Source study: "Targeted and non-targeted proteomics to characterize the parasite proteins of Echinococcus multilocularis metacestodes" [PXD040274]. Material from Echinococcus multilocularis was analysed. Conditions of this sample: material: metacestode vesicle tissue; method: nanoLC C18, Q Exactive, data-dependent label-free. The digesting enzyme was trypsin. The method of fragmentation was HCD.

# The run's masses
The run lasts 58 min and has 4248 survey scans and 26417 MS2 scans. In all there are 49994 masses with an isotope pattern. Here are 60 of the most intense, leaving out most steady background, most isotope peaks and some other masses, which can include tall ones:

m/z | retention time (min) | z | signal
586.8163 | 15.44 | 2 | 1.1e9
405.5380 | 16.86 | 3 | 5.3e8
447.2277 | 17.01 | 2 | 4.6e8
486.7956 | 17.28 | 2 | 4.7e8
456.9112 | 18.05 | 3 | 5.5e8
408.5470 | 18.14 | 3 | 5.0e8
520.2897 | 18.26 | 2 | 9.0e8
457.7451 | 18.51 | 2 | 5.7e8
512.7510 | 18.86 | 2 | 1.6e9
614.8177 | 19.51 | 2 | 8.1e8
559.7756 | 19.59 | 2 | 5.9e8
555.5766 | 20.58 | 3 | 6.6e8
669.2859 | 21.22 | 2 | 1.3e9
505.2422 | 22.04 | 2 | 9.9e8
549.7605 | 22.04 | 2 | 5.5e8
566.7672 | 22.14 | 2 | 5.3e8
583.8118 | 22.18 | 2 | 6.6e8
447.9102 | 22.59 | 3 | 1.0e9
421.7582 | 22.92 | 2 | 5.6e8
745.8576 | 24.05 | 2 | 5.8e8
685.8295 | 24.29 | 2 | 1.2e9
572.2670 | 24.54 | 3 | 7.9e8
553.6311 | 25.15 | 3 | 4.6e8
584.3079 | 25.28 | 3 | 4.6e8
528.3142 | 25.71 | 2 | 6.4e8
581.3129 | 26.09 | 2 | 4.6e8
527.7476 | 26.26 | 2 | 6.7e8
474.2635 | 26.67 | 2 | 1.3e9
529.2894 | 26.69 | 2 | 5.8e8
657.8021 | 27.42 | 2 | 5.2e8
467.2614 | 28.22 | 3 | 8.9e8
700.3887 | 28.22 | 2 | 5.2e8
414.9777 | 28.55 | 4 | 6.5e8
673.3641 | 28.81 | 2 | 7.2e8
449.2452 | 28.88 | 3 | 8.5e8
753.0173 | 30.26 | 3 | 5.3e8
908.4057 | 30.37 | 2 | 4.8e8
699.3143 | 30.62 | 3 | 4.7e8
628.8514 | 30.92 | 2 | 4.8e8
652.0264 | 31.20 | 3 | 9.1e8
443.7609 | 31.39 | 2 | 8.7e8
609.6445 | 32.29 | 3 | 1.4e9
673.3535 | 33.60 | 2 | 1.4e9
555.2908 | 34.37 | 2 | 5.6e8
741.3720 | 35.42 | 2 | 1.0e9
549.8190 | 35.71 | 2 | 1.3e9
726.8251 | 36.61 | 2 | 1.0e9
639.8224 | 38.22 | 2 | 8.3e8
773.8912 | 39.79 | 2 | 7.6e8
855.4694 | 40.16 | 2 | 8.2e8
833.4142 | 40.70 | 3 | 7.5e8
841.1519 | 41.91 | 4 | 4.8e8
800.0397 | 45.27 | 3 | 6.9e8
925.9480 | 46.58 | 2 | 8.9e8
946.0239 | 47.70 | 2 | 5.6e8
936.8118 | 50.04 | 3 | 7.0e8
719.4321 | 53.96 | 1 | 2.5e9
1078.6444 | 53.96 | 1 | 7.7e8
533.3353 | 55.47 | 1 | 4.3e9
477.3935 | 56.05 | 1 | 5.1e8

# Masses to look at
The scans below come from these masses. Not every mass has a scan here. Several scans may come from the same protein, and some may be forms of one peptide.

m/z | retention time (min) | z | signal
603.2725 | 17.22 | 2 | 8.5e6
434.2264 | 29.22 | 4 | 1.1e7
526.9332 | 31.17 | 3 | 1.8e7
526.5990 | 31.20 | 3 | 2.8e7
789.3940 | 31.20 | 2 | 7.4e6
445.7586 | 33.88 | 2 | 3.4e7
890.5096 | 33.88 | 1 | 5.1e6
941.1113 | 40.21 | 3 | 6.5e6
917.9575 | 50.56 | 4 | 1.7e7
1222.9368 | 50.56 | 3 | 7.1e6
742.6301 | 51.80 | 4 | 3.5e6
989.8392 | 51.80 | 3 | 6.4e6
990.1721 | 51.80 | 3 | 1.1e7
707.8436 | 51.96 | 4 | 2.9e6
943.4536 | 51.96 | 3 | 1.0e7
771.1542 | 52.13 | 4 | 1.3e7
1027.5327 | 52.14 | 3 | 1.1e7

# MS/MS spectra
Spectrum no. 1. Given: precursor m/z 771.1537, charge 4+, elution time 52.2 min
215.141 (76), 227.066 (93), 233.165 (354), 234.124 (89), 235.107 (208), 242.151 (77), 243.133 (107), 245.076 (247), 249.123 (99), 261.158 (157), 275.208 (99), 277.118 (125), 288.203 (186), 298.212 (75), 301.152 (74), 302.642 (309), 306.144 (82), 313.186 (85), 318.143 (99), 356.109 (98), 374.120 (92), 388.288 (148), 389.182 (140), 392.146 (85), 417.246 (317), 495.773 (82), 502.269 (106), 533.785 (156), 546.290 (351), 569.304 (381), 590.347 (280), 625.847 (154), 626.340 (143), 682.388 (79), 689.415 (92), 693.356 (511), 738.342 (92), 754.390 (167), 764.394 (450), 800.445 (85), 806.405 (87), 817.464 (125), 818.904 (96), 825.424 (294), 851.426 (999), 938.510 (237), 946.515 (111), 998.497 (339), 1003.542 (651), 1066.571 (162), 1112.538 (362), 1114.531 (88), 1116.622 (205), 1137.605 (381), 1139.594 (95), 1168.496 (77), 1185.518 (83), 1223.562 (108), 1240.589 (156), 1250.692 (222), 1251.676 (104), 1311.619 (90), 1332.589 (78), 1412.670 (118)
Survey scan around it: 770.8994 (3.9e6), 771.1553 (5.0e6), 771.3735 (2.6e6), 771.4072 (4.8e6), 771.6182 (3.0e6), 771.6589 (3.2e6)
Matched peaks:
* 288.20 = y_2
* 417.25 = y_3
* 546.29 = y_4
* 693.36 = y_5
* 764.39 = y_6
* 851.43 = y_7
* 998.50 = y_8
* 1112.54 = y_9
* 1240.59 = y_10
* 1311.62 = y_11
* 1412.67 = y_12
* 261.16 = b_2
* 626.34 = b_5
* 754.39 = b_6
* 825.42 = b_7
* 938.51 = b_8
* 1066.57 = b_9
* 533.79 = b_9++
* 1137.61 = b_10
* 569.30 = b_10++
* 1250.69 = b_11
* 625.85 = b_11++
* 682.39 = b_12++
* 1223.56 = y_10-NH3
* 233.17 = a_2
* 215.14 = internal-LE-CO
* 235.11 = internal-AY
* 242.15 = internal-IQ
* 243.13 = internal-LE
* 249.12 = internal-FE-CO
* 277.12 = internal-FE
* 298.21 = internal-ALL
* 301.15 = internal-TAQ
* 306.14 = internal-AYA
* 313.19 = internal-QAI
Plausible peptides:
1. FLEVHQAIQALLAYATAQNFSAFEERL as its M+1 isotope, probability 99%
Source protein: MICOS complex subunit MIC60 (EmuJ_000851600, A0A068Y803)

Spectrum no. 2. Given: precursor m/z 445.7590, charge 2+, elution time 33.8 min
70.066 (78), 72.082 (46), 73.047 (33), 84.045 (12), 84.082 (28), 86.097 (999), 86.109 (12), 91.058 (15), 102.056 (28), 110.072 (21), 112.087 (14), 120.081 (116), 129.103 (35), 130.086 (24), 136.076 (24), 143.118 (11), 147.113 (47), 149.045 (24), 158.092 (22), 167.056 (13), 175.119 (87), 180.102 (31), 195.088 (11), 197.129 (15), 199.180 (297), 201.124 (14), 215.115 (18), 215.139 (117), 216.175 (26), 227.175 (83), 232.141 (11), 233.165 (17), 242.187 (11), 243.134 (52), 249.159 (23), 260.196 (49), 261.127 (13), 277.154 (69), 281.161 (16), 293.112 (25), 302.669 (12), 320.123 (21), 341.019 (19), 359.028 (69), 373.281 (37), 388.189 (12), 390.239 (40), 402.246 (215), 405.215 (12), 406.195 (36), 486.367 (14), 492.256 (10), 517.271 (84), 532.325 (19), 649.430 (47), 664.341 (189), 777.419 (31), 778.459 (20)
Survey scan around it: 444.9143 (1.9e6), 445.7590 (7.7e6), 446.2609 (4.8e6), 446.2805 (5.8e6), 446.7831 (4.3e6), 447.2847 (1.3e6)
Matched peaks:
* 175.12 = y_1
* 232.14 = y_2
* 402.25 = y_4
* 517.27 = y_5
* 664.34 = y_6
* 777.42 = y_7
* 227.18 = b_2
* 158.09 = y_1-NH3
* 215.12 = y_2-NH3
* 199.18 = a_2
* 320.12 = internal-FDG
* 86.10 = immonium L/I
* 112.09 = immonium R-NH3
* 120.08 = immonium F
Plausible peptides:
1. LLFDGLGR, probability 99%
Source protein: MICOS complex subunit MIC60 (EmuJ_000851600, A0A068Y803)
Looks chimeric with: LEYLLLK (2+, m/z 446.28): y_1 147.11, b_2 243.13, y_2 260.20, y_3 373.28, b_3 406.20, y_4 486.37, y_5 649.43

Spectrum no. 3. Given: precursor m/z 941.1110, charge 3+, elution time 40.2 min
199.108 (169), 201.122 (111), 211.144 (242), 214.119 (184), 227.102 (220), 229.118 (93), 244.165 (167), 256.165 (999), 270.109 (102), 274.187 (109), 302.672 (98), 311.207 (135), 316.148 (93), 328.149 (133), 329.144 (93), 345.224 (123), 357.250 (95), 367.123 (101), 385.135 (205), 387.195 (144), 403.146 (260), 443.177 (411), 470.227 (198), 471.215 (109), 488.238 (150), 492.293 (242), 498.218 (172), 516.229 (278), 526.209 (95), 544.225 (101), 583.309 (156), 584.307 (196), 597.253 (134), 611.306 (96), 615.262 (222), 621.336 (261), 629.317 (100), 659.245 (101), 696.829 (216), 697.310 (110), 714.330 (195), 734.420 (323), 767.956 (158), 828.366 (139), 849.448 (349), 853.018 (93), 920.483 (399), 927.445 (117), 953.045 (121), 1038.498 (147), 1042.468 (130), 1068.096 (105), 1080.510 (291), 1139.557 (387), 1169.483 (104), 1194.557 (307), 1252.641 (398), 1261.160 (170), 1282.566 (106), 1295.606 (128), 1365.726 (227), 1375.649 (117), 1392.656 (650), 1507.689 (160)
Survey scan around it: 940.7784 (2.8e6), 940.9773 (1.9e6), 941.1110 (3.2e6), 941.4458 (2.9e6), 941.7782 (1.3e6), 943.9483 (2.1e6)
Matched peaks:
* 274.19 = y_2
* 345.22 = y_3
* 492.29 = y_4
* 621.34 = y_5
* 734.42 = y_6
* 849.45 = y_7
* 920.48 = y_8
* 1080.51 = y_9
* 1194.56 = y_10
* 1295.61 = y_11
* 1392.66 = y_12
* 696.83 = y_12++
* 1507.69 = y_13
* 256.17 = b_3
* 328.15 = internal-PET
* 329.14 = internal-NVD
* 443.18 = internal-PETD
* 544.23 = internal-PETDT
* 615.26 = internal-PETDTA
* 659.25 = internal-PTNC(+57.02)AD
Plausible peptides:
1. AALMPETDTAVNVDPTNC(+57.02)ADIEFAVR as its M+1 isotope, probability 98%
Source protein: MICOS complex subunit MIC60 (EmuJ_000851600, A0A068Y803)

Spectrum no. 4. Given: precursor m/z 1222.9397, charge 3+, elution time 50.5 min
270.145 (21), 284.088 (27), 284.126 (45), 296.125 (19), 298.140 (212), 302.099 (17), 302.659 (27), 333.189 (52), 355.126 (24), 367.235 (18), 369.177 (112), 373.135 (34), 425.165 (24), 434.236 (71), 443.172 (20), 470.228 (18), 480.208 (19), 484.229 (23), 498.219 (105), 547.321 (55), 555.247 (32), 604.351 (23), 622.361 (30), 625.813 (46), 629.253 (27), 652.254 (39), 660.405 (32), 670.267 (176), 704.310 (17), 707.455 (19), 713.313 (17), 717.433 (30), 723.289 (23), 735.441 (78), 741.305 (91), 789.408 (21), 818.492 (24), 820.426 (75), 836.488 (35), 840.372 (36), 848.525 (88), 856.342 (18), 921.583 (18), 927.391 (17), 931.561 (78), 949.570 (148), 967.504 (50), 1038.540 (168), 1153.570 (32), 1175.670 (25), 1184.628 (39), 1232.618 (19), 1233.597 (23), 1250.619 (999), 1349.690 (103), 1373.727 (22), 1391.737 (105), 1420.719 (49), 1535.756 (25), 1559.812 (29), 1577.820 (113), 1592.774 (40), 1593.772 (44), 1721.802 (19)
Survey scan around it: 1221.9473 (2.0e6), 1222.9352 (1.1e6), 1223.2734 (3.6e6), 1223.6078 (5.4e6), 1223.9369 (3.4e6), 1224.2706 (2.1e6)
Matched peaks:
* 333.19 = y_3
* 434.24 = y_4
* 547.32 = y_5
* 660.41 = y_6
* 967.50 = y_8
* 1038.54 = y_9
* 1153.57 = y_10
* 1250.62 = y_11
* 625.81 = y_11++
* 1349.69 = y_12
* 1420.72 = y_13
* 1535.76 = y_14
* 1592.77 = y_15
* 367.24 = b_4
* 622.36 = b_7
* 735.44 = b_8
* 848.53 = b_9
* 949.57 = b_10
* 1175.67 = b_12
* 1391.74 = b_14
* 1577.82 = b_15
* 1232.62 = y_11-H2O
* 1233.60 = y_11-NH3
* 604.35 = b_7-H2O
* 717.43 = b_8-H2O
* 931.56 = b_10-H2O
* 1373.73 = b_14-H2O
* 1559.81 = b_15-H2O
* 921.58 = a_10
* 284.09 = internal-EGD-H2O
* 284.13 = internal-PDA
* 298.14 = internal-PAE
* 302.10 = internal-EGD
* 369.18 = internal-PAEA
* 373.14 = internal-AEGD
* 498.22 = internal-PAEAE
* 629.25 = internal-PESEW
* 704.31 = internal-PDAFC(+57.02)L
* 1593.77 = y_15 isotope
Plausible peptides:
1. LPGVGPTLLTPESEWPAEAEGDAVPDAFC(+57.02)LLTSAR, probability 99%
Source protein: MICOS complex subunit MIC60 (EmuJ_000851600, A0A068Y803)

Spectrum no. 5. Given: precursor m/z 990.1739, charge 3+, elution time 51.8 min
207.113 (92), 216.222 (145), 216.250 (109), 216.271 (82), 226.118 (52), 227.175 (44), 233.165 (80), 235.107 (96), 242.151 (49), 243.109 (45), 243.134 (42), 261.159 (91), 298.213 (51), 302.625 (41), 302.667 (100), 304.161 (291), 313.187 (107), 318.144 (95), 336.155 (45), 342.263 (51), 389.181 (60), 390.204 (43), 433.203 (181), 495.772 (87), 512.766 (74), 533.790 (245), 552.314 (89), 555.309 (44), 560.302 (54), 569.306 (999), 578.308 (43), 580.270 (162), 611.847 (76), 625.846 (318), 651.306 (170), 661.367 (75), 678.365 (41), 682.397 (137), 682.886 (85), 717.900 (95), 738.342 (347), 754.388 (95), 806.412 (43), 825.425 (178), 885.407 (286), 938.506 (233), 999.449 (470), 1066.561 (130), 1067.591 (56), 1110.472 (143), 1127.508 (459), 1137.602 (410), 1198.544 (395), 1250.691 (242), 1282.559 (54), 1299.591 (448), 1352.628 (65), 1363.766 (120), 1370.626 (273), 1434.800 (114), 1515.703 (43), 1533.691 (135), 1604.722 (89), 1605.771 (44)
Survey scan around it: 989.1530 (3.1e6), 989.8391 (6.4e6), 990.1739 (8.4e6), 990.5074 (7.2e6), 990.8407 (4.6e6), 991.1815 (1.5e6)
Matched peaks:
* 304.16 = y_2
* 433.20 = y_3
* 580.27 = y_4
* 651.31 = y_5
* 738.34 = y_6
* 885.41 = y_7
* 999.45 = y_8
* 1127.51 = y_9
* 1198.54 = y_10
* 1299.59 = y_11
* 1370.63 = y_12
* 1533.69 = y_13
* 1604.72 = y_14
* 261.16 = b_2
* 390.20 = b_3
* 754.39 = b_6
* 825.43 = b_7
* 938.51 = b_8
* 1066.56 = b_9
* 533.79 = b_9++
* 1137.60 = b_10
* 569.31 = b_10++
* 1250.69 = b_11
* 625.85 = b_11++
* 1363.77 = b_12
* 1434.80 = b_13
* 717.90 = b_13++
* 1110.47 = y_9-NH3
* 1282.56 = y_11-NH3
* 1352.63 = y_12-H2O
* 560.30 = b_10-H2O++
* 233.17 = a_2
* 207.11 = internal-AY-CO
* 227.18 = internal-LL
* 235.11 = internal-AY
* 242.15 = internal-IQ
* 243.11 = internal-QN
* 243.13 = internal-LE
* 298.21 = internal-ALL
* 313.19 = internal-QAI
* 318.14 = internal-YAT-H2O
* 336.16 = internal-YAT
Plausible peptides:
1. FLEVHQAIQALLAYATAQNFSAFEER as its M+1 isotope, probability 99%
Source protein: MICOS complex subunit MIC60 (EmuJ_000851600, A0A068Y803)

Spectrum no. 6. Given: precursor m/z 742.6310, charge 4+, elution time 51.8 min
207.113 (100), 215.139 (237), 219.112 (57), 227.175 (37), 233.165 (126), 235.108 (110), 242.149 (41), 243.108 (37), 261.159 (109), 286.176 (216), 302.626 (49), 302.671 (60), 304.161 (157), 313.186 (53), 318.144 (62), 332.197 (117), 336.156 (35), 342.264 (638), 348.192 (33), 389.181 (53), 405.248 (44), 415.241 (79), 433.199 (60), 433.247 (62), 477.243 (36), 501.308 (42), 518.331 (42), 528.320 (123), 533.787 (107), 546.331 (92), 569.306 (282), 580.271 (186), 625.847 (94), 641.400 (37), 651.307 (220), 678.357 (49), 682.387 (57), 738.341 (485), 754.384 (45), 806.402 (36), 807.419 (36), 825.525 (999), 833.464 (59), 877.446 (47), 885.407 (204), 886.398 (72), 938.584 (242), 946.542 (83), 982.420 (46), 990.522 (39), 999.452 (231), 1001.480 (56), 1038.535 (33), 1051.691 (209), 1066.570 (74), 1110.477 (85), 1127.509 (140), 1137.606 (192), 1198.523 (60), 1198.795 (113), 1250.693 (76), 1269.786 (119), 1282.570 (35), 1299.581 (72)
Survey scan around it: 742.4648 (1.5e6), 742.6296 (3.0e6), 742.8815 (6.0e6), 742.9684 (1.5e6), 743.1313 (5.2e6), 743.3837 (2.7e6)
Matched peaks:
* 304.16 = y_2
* 433.20 = y_3
* 580.27 = y_4
* 651.31 = y_5
* 738.34 = y_6
* 885.41 = y_7
* 999.45 = y_8
* 1127.51 = y_9
* 1299.58 = y_11
* 261.16 = b_2
* 754.38 = b_6
* 1066.57 = b_9
* 533.79 = b_9++
* 1137.61 = b_10
* 569.31 = b_10++
* 1250.69 = b_11
* 625.85 = b_11++
* 682.39 = b_12++
* 982.42 = y_8-NH3
* 1110.48 = y_9-NH3
* 1282.57 = y_11-NH3
* 807.42 = b_7-H2O
* 233.17 = a_2
* 313.19 = internal-QAI
* 318.14 = internal-YAT-H2O
* 336.16 = internal-YAT
* 348.19 = internal-LAY
Plausible peptides:
1. FLEVHQAIQALLAYATAQNFSAFEER, probability 99%
Source protein: MICOS complex subunit MIC60 (EmuJ_000851600, A0A068Y803)

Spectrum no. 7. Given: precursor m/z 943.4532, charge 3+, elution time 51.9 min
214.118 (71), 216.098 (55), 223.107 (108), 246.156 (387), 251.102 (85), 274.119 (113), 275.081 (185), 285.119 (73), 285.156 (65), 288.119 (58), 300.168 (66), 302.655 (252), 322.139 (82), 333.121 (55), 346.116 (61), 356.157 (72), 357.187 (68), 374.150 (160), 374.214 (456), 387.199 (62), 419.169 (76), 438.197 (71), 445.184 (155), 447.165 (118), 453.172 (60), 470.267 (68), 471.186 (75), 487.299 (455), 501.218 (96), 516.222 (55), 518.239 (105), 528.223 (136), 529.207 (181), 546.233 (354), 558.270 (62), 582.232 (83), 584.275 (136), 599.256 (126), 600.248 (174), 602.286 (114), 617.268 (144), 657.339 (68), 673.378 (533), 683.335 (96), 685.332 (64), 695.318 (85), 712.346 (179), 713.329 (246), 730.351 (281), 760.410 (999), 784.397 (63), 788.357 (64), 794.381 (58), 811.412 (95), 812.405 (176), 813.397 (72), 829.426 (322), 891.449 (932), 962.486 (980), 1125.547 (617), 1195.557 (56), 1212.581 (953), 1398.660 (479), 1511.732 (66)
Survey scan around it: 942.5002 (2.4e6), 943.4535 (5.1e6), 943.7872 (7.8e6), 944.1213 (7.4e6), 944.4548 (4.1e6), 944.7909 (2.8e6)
Matched peaks:
* 246.16 = y_2
* 374.21 = y_3
* 487.30 = y_4
* 673.38 = y_5
* 760.41 = y_6
* 891.45 = y_7
* 962.49 = y_8
* 1125.55 = y_9
* 1212.58 = y_10
* 1398.66 = y_11
* 1511.73 = y_12
* 333.12 = b_3
* 447.17 = b_4
* 546.23 = b_5
* 617.27 = b_6
* 730.35 = b_7
* 829.43 = b_8
* 357.19 = y_3-NH3
* 470.27 = y_4-NH3
* 1195.56 = y_10-NH3
* 528.22 = b_5-H2O
* 529.21 = b_5-NH3
* 599.26 = b_6-H2O
* 600.25 = b_6-NH3
* 712.35 = b_7-H2O
* 713.33 = b_7-NH3
* 811.41 = b_8-H2O
* 419.17 = a_4
* 518.24 = a_5
* 214.12 = internal-NV
* 216.10 = internal-TGG
* 223.11 = internal-SY-CO
* 251.10 = internal-SY
* 274.12 = internal-WS
* 275.08 = internal-C(+57.02)N
* 285.16 = internal-NVA
* 288.12 = internal-GET
* 300.17 = internal-LW
* 322.14 = internal-SYA
* 346.12 = internal-AC(+57.02)N
* 374.15 = internal-C(+57.02)NV
* 387.20 = internal-SLW
* 445.18 = internal-AC(+57.02)NV
Plausible peptides:
1. TAC(+57.02)NVALVGETGGSLWSYAMSWLQAR, probability 99%
Source protein: MICOS complex subunit MIC60 (EmuJ_000851600, A0A068Y803)

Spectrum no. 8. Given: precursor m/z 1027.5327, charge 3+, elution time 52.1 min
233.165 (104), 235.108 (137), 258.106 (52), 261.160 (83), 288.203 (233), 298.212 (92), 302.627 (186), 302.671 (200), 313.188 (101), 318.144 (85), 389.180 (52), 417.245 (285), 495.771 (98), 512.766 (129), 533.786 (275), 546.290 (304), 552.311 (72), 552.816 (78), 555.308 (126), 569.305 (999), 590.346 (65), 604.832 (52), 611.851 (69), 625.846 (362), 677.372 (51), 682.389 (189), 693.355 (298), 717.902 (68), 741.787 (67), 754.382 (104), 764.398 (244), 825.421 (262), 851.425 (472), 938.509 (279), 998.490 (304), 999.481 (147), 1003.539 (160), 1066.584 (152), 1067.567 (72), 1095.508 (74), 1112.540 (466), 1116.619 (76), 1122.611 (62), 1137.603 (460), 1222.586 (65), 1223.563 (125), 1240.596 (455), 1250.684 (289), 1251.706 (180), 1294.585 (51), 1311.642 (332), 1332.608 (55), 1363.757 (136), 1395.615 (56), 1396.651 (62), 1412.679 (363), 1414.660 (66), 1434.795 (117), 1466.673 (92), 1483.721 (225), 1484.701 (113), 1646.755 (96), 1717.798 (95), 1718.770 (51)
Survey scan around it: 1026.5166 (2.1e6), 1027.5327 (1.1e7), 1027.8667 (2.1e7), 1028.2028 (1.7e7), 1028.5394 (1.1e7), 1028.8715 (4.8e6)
Against scan 6, the neutral mass is about 113.08 Da heavier. Shared peaks include that scan's b_6, b_9, b_9++, b_10, b_10++, b_11, b_11++ and b_12++. Shifted by that mass: scan 6's y_2 to 417.25 (y_3 here), y_3 to 546.29 (y_4 here), y_4 to 693.36 (y_5 here), y_5 to 764.40 (y_6 here), y_6 to 851.43 (y_7 here).
Matched peaks:
* 288.20 = y_2
* 417.25 = y_3
* 546.29 = y_4
* 693.36 = y_5
* 764.40 = y_6
* 851.43 = y_7
* 998.49 = y_8
* 1112.54 = y_9
* 1240.60 = y_10
* 1311.64 = y_11
* 1412.68 = y_12
* 1483.72 = y_13
* 1646.76 = y_14
* 1717.80 = y_15
* 261.16 = b_2
* 754.38 = b_6
* 825.42 = b_7
* 938.51 = b_8
* 1066.58 = b_9
* 533.79 = b_9++
* 1137.60 = b_10
* 569.31 = b_10++
* 1250.68 = b_11
* 625.85 = b_11++
* 1363.76 = b_12
* 682.39 = b_12++
* 1434.80 = b_13
* 717.90 = b_13++
* 1095.51 = y_9-NH3
* 1222.59 = y_10-H2O
* 1223.56 = y_10-NH3
* 1294.59 = y_11-NH3
* 1466.67 = y_13-NH3
* 233.17 = a_2
* 235.11 = internal-AY
* 298.21 = internal-ALL
* 313.19 = internal-QAI
Plausible peptides:
1. FLEVHQAIQALLAYATAQNFSAFEERL, probability 99%
Source protein: MICOS complex subunit MIC60 (EmuJ_000851600, A0A068Y803)

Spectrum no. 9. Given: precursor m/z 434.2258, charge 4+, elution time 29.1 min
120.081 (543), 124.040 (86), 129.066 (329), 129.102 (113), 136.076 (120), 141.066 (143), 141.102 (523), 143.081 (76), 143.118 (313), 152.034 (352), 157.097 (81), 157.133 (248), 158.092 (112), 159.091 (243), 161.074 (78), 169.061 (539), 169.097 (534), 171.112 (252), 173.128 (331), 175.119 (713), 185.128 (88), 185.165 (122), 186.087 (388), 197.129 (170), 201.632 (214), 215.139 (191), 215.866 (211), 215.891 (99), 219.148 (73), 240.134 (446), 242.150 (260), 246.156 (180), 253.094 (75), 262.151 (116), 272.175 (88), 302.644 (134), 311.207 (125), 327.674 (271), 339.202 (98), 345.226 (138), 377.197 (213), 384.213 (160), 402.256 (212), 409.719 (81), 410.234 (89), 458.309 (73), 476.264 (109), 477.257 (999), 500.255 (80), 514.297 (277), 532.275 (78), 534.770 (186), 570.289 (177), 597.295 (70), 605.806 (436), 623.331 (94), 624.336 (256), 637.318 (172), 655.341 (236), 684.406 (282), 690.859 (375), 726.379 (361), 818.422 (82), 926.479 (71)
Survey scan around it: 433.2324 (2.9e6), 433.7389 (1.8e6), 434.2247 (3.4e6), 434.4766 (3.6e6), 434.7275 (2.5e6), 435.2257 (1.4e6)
Matched peaks:
* 175.12 = y_1
* 402.26 = y_3
* 201.63 = y_3++
* 327.67 = y_5++
* 384.21 = y_6++
* 477.26 = y_7++
* 534.77 = y_8++
* 570.29 = y_9++
* 605.81 = y_10++
* 655.34 = y_11++
* 690.86 = y_12++
* 726.38 = y_13++
* 186.09 = b_2
* 500.26 = y_4-NH3
* 637.32 = y_5-NH3
* 597.30 = y_10-NH3++
* 169.06 = b_2-NH3
* 158.09 = a_2
* 141.10 = internal-PA-CO
* 143.08 = internal-AA
* 143.12 = internal-AV-CO
* 169.10 = internal-PA
* 171.11 = internal-AV
* 240.13 = internal-PAA
* 242.15 = internal-AAV
* 253.09 = internal-HD
* 339.20 = internal-PAAV
* 159.09 = immonium W
Plausible peptides:
1. GQPAAVAADWIHDARR, probability 99%
Source protein: MICOS complex subunit MIC60 (EmuJ_000851600, A0A068Y803)

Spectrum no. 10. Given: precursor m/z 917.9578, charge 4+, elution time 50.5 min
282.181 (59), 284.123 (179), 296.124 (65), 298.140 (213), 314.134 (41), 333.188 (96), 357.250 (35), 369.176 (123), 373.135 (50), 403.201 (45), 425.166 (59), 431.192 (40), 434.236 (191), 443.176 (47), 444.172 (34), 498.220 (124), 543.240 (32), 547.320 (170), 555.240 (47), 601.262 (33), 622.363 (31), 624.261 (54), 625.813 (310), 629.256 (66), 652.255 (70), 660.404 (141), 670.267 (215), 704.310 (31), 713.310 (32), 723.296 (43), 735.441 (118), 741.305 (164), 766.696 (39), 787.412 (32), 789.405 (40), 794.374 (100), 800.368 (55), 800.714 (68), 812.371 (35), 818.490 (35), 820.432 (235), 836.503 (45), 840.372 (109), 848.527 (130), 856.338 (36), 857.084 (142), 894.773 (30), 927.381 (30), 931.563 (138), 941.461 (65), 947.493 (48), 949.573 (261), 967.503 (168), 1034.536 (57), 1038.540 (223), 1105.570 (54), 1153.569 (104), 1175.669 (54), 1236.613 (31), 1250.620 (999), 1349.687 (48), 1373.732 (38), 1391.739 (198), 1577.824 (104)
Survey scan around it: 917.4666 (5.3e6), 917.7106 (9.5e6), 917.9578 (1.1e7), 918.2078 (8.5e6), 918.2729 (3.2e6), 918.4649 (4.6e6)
Matched peaks:
* 333.19 = y_3
* 434.24 = y_4
* 547.32 = y_5
* 660.40 = y_6
* 820.43 = y_7
* 967.50 = y_8
* 1038.54 = y_9
* 1153.57 = y_10
* 1250.62 = y_11
* 625.81 = y_11++
* 1349.69 = y_12
* 735.44 = b_8
* 848.53 = b_9
* 949.57 = b_10
* 1175.67 = b_12
* 1391.74 = b_14
* 1577.82 = b_15
* 931.56 = b_10-H2O
* 1373.73 = b_14-H2O
* 284.12 = internal-PDA
* 296.12 = internal-PES-H2O
* 298.14 = internal-PAE
* 314.13 = internal-PES
* 369.18 = internal-PAEA
* 373.14 = internal-AEGD
* 431.19 = internal-PDAF
* 443.18 = internal-PESE
* 498.22 = internal-PAEAE
* 555.24 = internal-PAEAEG
* 629.26 = internal-PESEW
* 704.31 = internal-PDAFC(+57.02)L
Plausible peptides:
1. LPGVGPTLLTPESEWPAEAEGDAVPDAFC(+57.02)LLTSAR as its M+2 isotope, probability 99%
Source protein: MICOS complex subunit MIC60 (EmuJ_000851600, A0A068Y803)

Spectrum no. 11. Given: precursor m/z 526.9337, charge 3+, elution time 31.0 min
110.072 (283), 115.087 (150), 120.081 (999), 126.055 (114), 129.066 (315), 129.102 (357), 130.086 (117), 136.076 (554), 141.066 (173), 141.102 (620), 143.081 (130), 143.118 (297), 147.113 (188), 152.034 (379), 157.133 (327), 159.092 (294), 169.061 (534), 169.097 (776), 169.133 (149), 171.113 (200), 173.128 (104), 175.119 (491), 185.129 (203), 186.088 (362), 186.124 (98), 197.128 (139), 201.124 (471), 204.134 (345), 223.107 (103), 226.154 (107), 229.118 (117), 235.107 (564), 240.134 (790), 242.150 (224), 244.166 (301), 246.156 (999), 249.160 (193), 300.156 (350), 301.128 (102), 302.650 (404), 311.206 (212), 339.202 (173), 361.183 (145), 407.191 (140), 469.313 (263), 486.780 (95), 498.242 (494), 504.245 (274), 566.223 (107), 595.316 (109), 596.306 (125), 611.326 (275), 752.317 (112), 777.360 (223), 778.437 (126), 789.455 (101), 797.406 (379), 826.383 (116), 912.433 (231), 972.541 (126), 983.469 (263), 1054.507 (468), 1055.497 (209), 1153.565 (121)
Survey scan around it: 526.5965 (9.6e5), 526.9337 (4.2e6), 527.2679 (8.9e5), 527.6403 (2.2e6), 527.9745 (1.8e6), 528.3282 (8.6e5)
Matched peaks:
* 175.12 = y_1
* 246.16 = y_2
* 361.18 = y_3
* 498.24 = y_4
* 611.33 = y_5
* 797.41 = y_6
* 912.43 = y_7
* 983.47 = y_8
* 1054.51 = y_9
* 1153.57 = y_10
* 186.09 = b_2
* 595.32 = b_7
* 169.06 = b_2-NH3
* 240.13 = internal-PAA
* 242.15 = internal-AAV
* 339.20 = internal-PAAV
* 110.07 = immonium H
* 159.09 = immonium W
Plausible peptides:
1. GQPAAVAADWIHDAR as its M+1 isotope, probability 99%
Source protein: MICOS complex subunit MIC60 (EmuJ_000851600, A0A068Y803)

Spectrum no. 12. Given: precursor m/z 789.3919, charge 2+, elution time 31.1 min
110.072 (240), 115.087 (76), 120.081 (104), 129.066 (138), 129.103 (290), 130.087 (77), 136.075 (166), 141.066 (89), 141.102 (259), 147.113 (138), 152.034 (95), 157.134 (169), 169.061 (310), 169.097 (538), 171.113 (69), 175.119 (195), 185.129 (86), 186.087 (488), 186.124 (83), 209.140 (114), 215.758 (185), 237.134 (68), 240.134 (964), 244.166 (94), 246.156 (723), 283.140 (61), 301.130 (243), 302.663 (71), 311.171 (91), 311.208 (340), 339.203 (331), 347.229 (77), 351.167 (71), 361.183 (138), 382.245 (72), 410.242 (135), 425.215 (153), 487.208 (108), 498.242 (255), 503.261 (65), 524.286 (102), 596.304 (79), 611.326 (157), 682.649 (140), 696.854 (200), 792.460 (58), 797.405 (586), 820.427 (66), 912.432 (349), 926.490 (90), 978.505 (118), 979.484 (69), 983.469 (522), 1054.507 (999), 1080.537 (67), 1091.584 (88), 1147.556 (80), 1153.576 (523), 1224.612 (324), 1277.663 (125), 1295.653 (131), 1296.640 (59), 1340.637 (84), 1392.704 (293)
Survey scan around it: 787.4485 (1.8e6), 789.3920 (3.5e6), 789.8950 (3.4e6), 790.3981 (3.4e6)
Relative to scan 9, the neutral mass is about 156.10 Da lighter. Shared peaks include scan 9's b_2 and y_1. Shifted by that mass: that scan's y_3 to 246.16 (y_2 here).
Matched peaks:
* 175.12 = y_1
* 246.16 = y_2
* 361.18 = y_3
* 498.24 = y_4
* 611.33 = y_5
* 797.41 = y_6
* 912.43 = y_7
* 983.47 = y_8
* 1054.51 = y_9
* 1153.58 = y_10
* 1224.61 = y_11
* 1295.65 = y_12
* 1392.70 = y_13
* 696.85 = y_13++
* 186.09 = b_2
* 283.14 = b_3
* 425.22 = b_5
* 524.29 = b_6
* 169.06 = b_2-NH3
* 141.10 = internal-PA-CO
* 169.10 = internal-PA
* 171.11 = internal-AV
* 240.13 = internal-PAA
* 339.20 = internal-PAAV
* 410.24 = internal-PAAVA
* 110.07 = immonium H
Plausible peptides:
1. GQPAAVAADWIHDAR, probability 99%
Source protein: MICOS complex subunit MIC60 (EmuJ_000851600, A0A068Y803)

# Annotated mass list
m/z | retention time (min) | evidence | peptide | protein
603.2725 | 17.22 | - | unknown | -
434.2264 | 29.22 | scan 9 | GQPAAVAADWIHDARR | MICOS complex subunit MIC60 (A0A068Y803)
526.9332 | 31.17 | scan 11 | GQPAAVAADWIHDAR as its M+1 isotope | MICOS complex subunit MIC60 (A0A068Y803)
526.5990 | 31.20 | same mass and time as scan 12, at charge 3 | GQPAAVAADWIHDAR | MICOS complex subunit MIC60 (A0A068Y803)
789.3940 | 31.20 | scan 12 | GQPAAVAADWIHDAR | MICOS complex subunit MIC60 (A0A068Y803)
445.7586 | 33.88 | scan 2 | LLFDGLGR | MICOS complex subunit MIC60 (A0A068Y803)
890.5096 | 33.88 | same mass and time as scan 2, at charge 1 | LLFDGLGR | MICOS complex subunit MIC60 (A0A068Y803)
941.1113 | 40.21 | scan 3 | AALMPETDTAVNVDPTNC(+57.02)ADIEFAVR as its M+1 isotope | MICOS complex subunit MIC60 (A0A068Y803)
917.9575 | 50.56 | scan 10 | LPGVGPTLLTPESEWPAEAEGDAVPDAFC(+57.02)LLTSAR as its M+2 isotope | MICOS complex subunit MIC60 (A0A068Y803)
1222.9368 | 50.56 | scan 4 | LPGVGPTLLTPESEWPAEAEGDAVPDAFC(+57.02)LLTSAR | MICOS complex subunit MIC60 (A0A068Y803)
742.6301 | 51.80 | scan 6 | FLEVHQAIQALLAYATAQNFSAFEER | MICOS complex subunit MIC60 (A0A068Y803)
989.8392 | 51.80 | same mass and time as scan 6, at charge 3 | FLEVHQAIQALLAYATAQNFSAFEER | MICOS complex subunit MIC60 (A0A068Y803)
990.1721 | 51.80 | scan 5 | FLEVHQAIQALLAYATAQNFSAFEER as its M+1 isotope | MICOS complex subunit MIC60 (A0A068Y803)
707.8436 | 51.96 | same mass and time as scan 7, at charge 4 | TAC(+57.02)NVALVGETGGSLWSYAMSWLQAR | MICOS complex subunit MIC60 (A0A068Y803)
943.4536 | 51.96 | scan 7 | TAC(+57.02)NVALVGETGGSLWSYAMSWLQAR | MICOS complex subunit MIC60 (A0A068Y803)
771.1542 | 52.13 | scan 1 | FLEVHQAIQALLAYATAQNFSAFEERL as its M+1 isotope | MICOS complex subunit MIC60 (A0A068Y803)
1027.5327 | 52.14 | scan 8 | FLEVHQAIQALLAYATAQNFSAFEERL | MICOS complex subunit MIC60 (A0A068Y803)

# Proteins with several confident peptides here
- Scans 1, 2, 3, 4, 5, 6, 7, 8, 9, 10, 11 and 12: 8 peptides of MICOS complex subunit MIC60 (EmuJ_000851600, A0A068Y803). These scans cover residues 477-510, 517-577 and 584-626 of its 626 residues.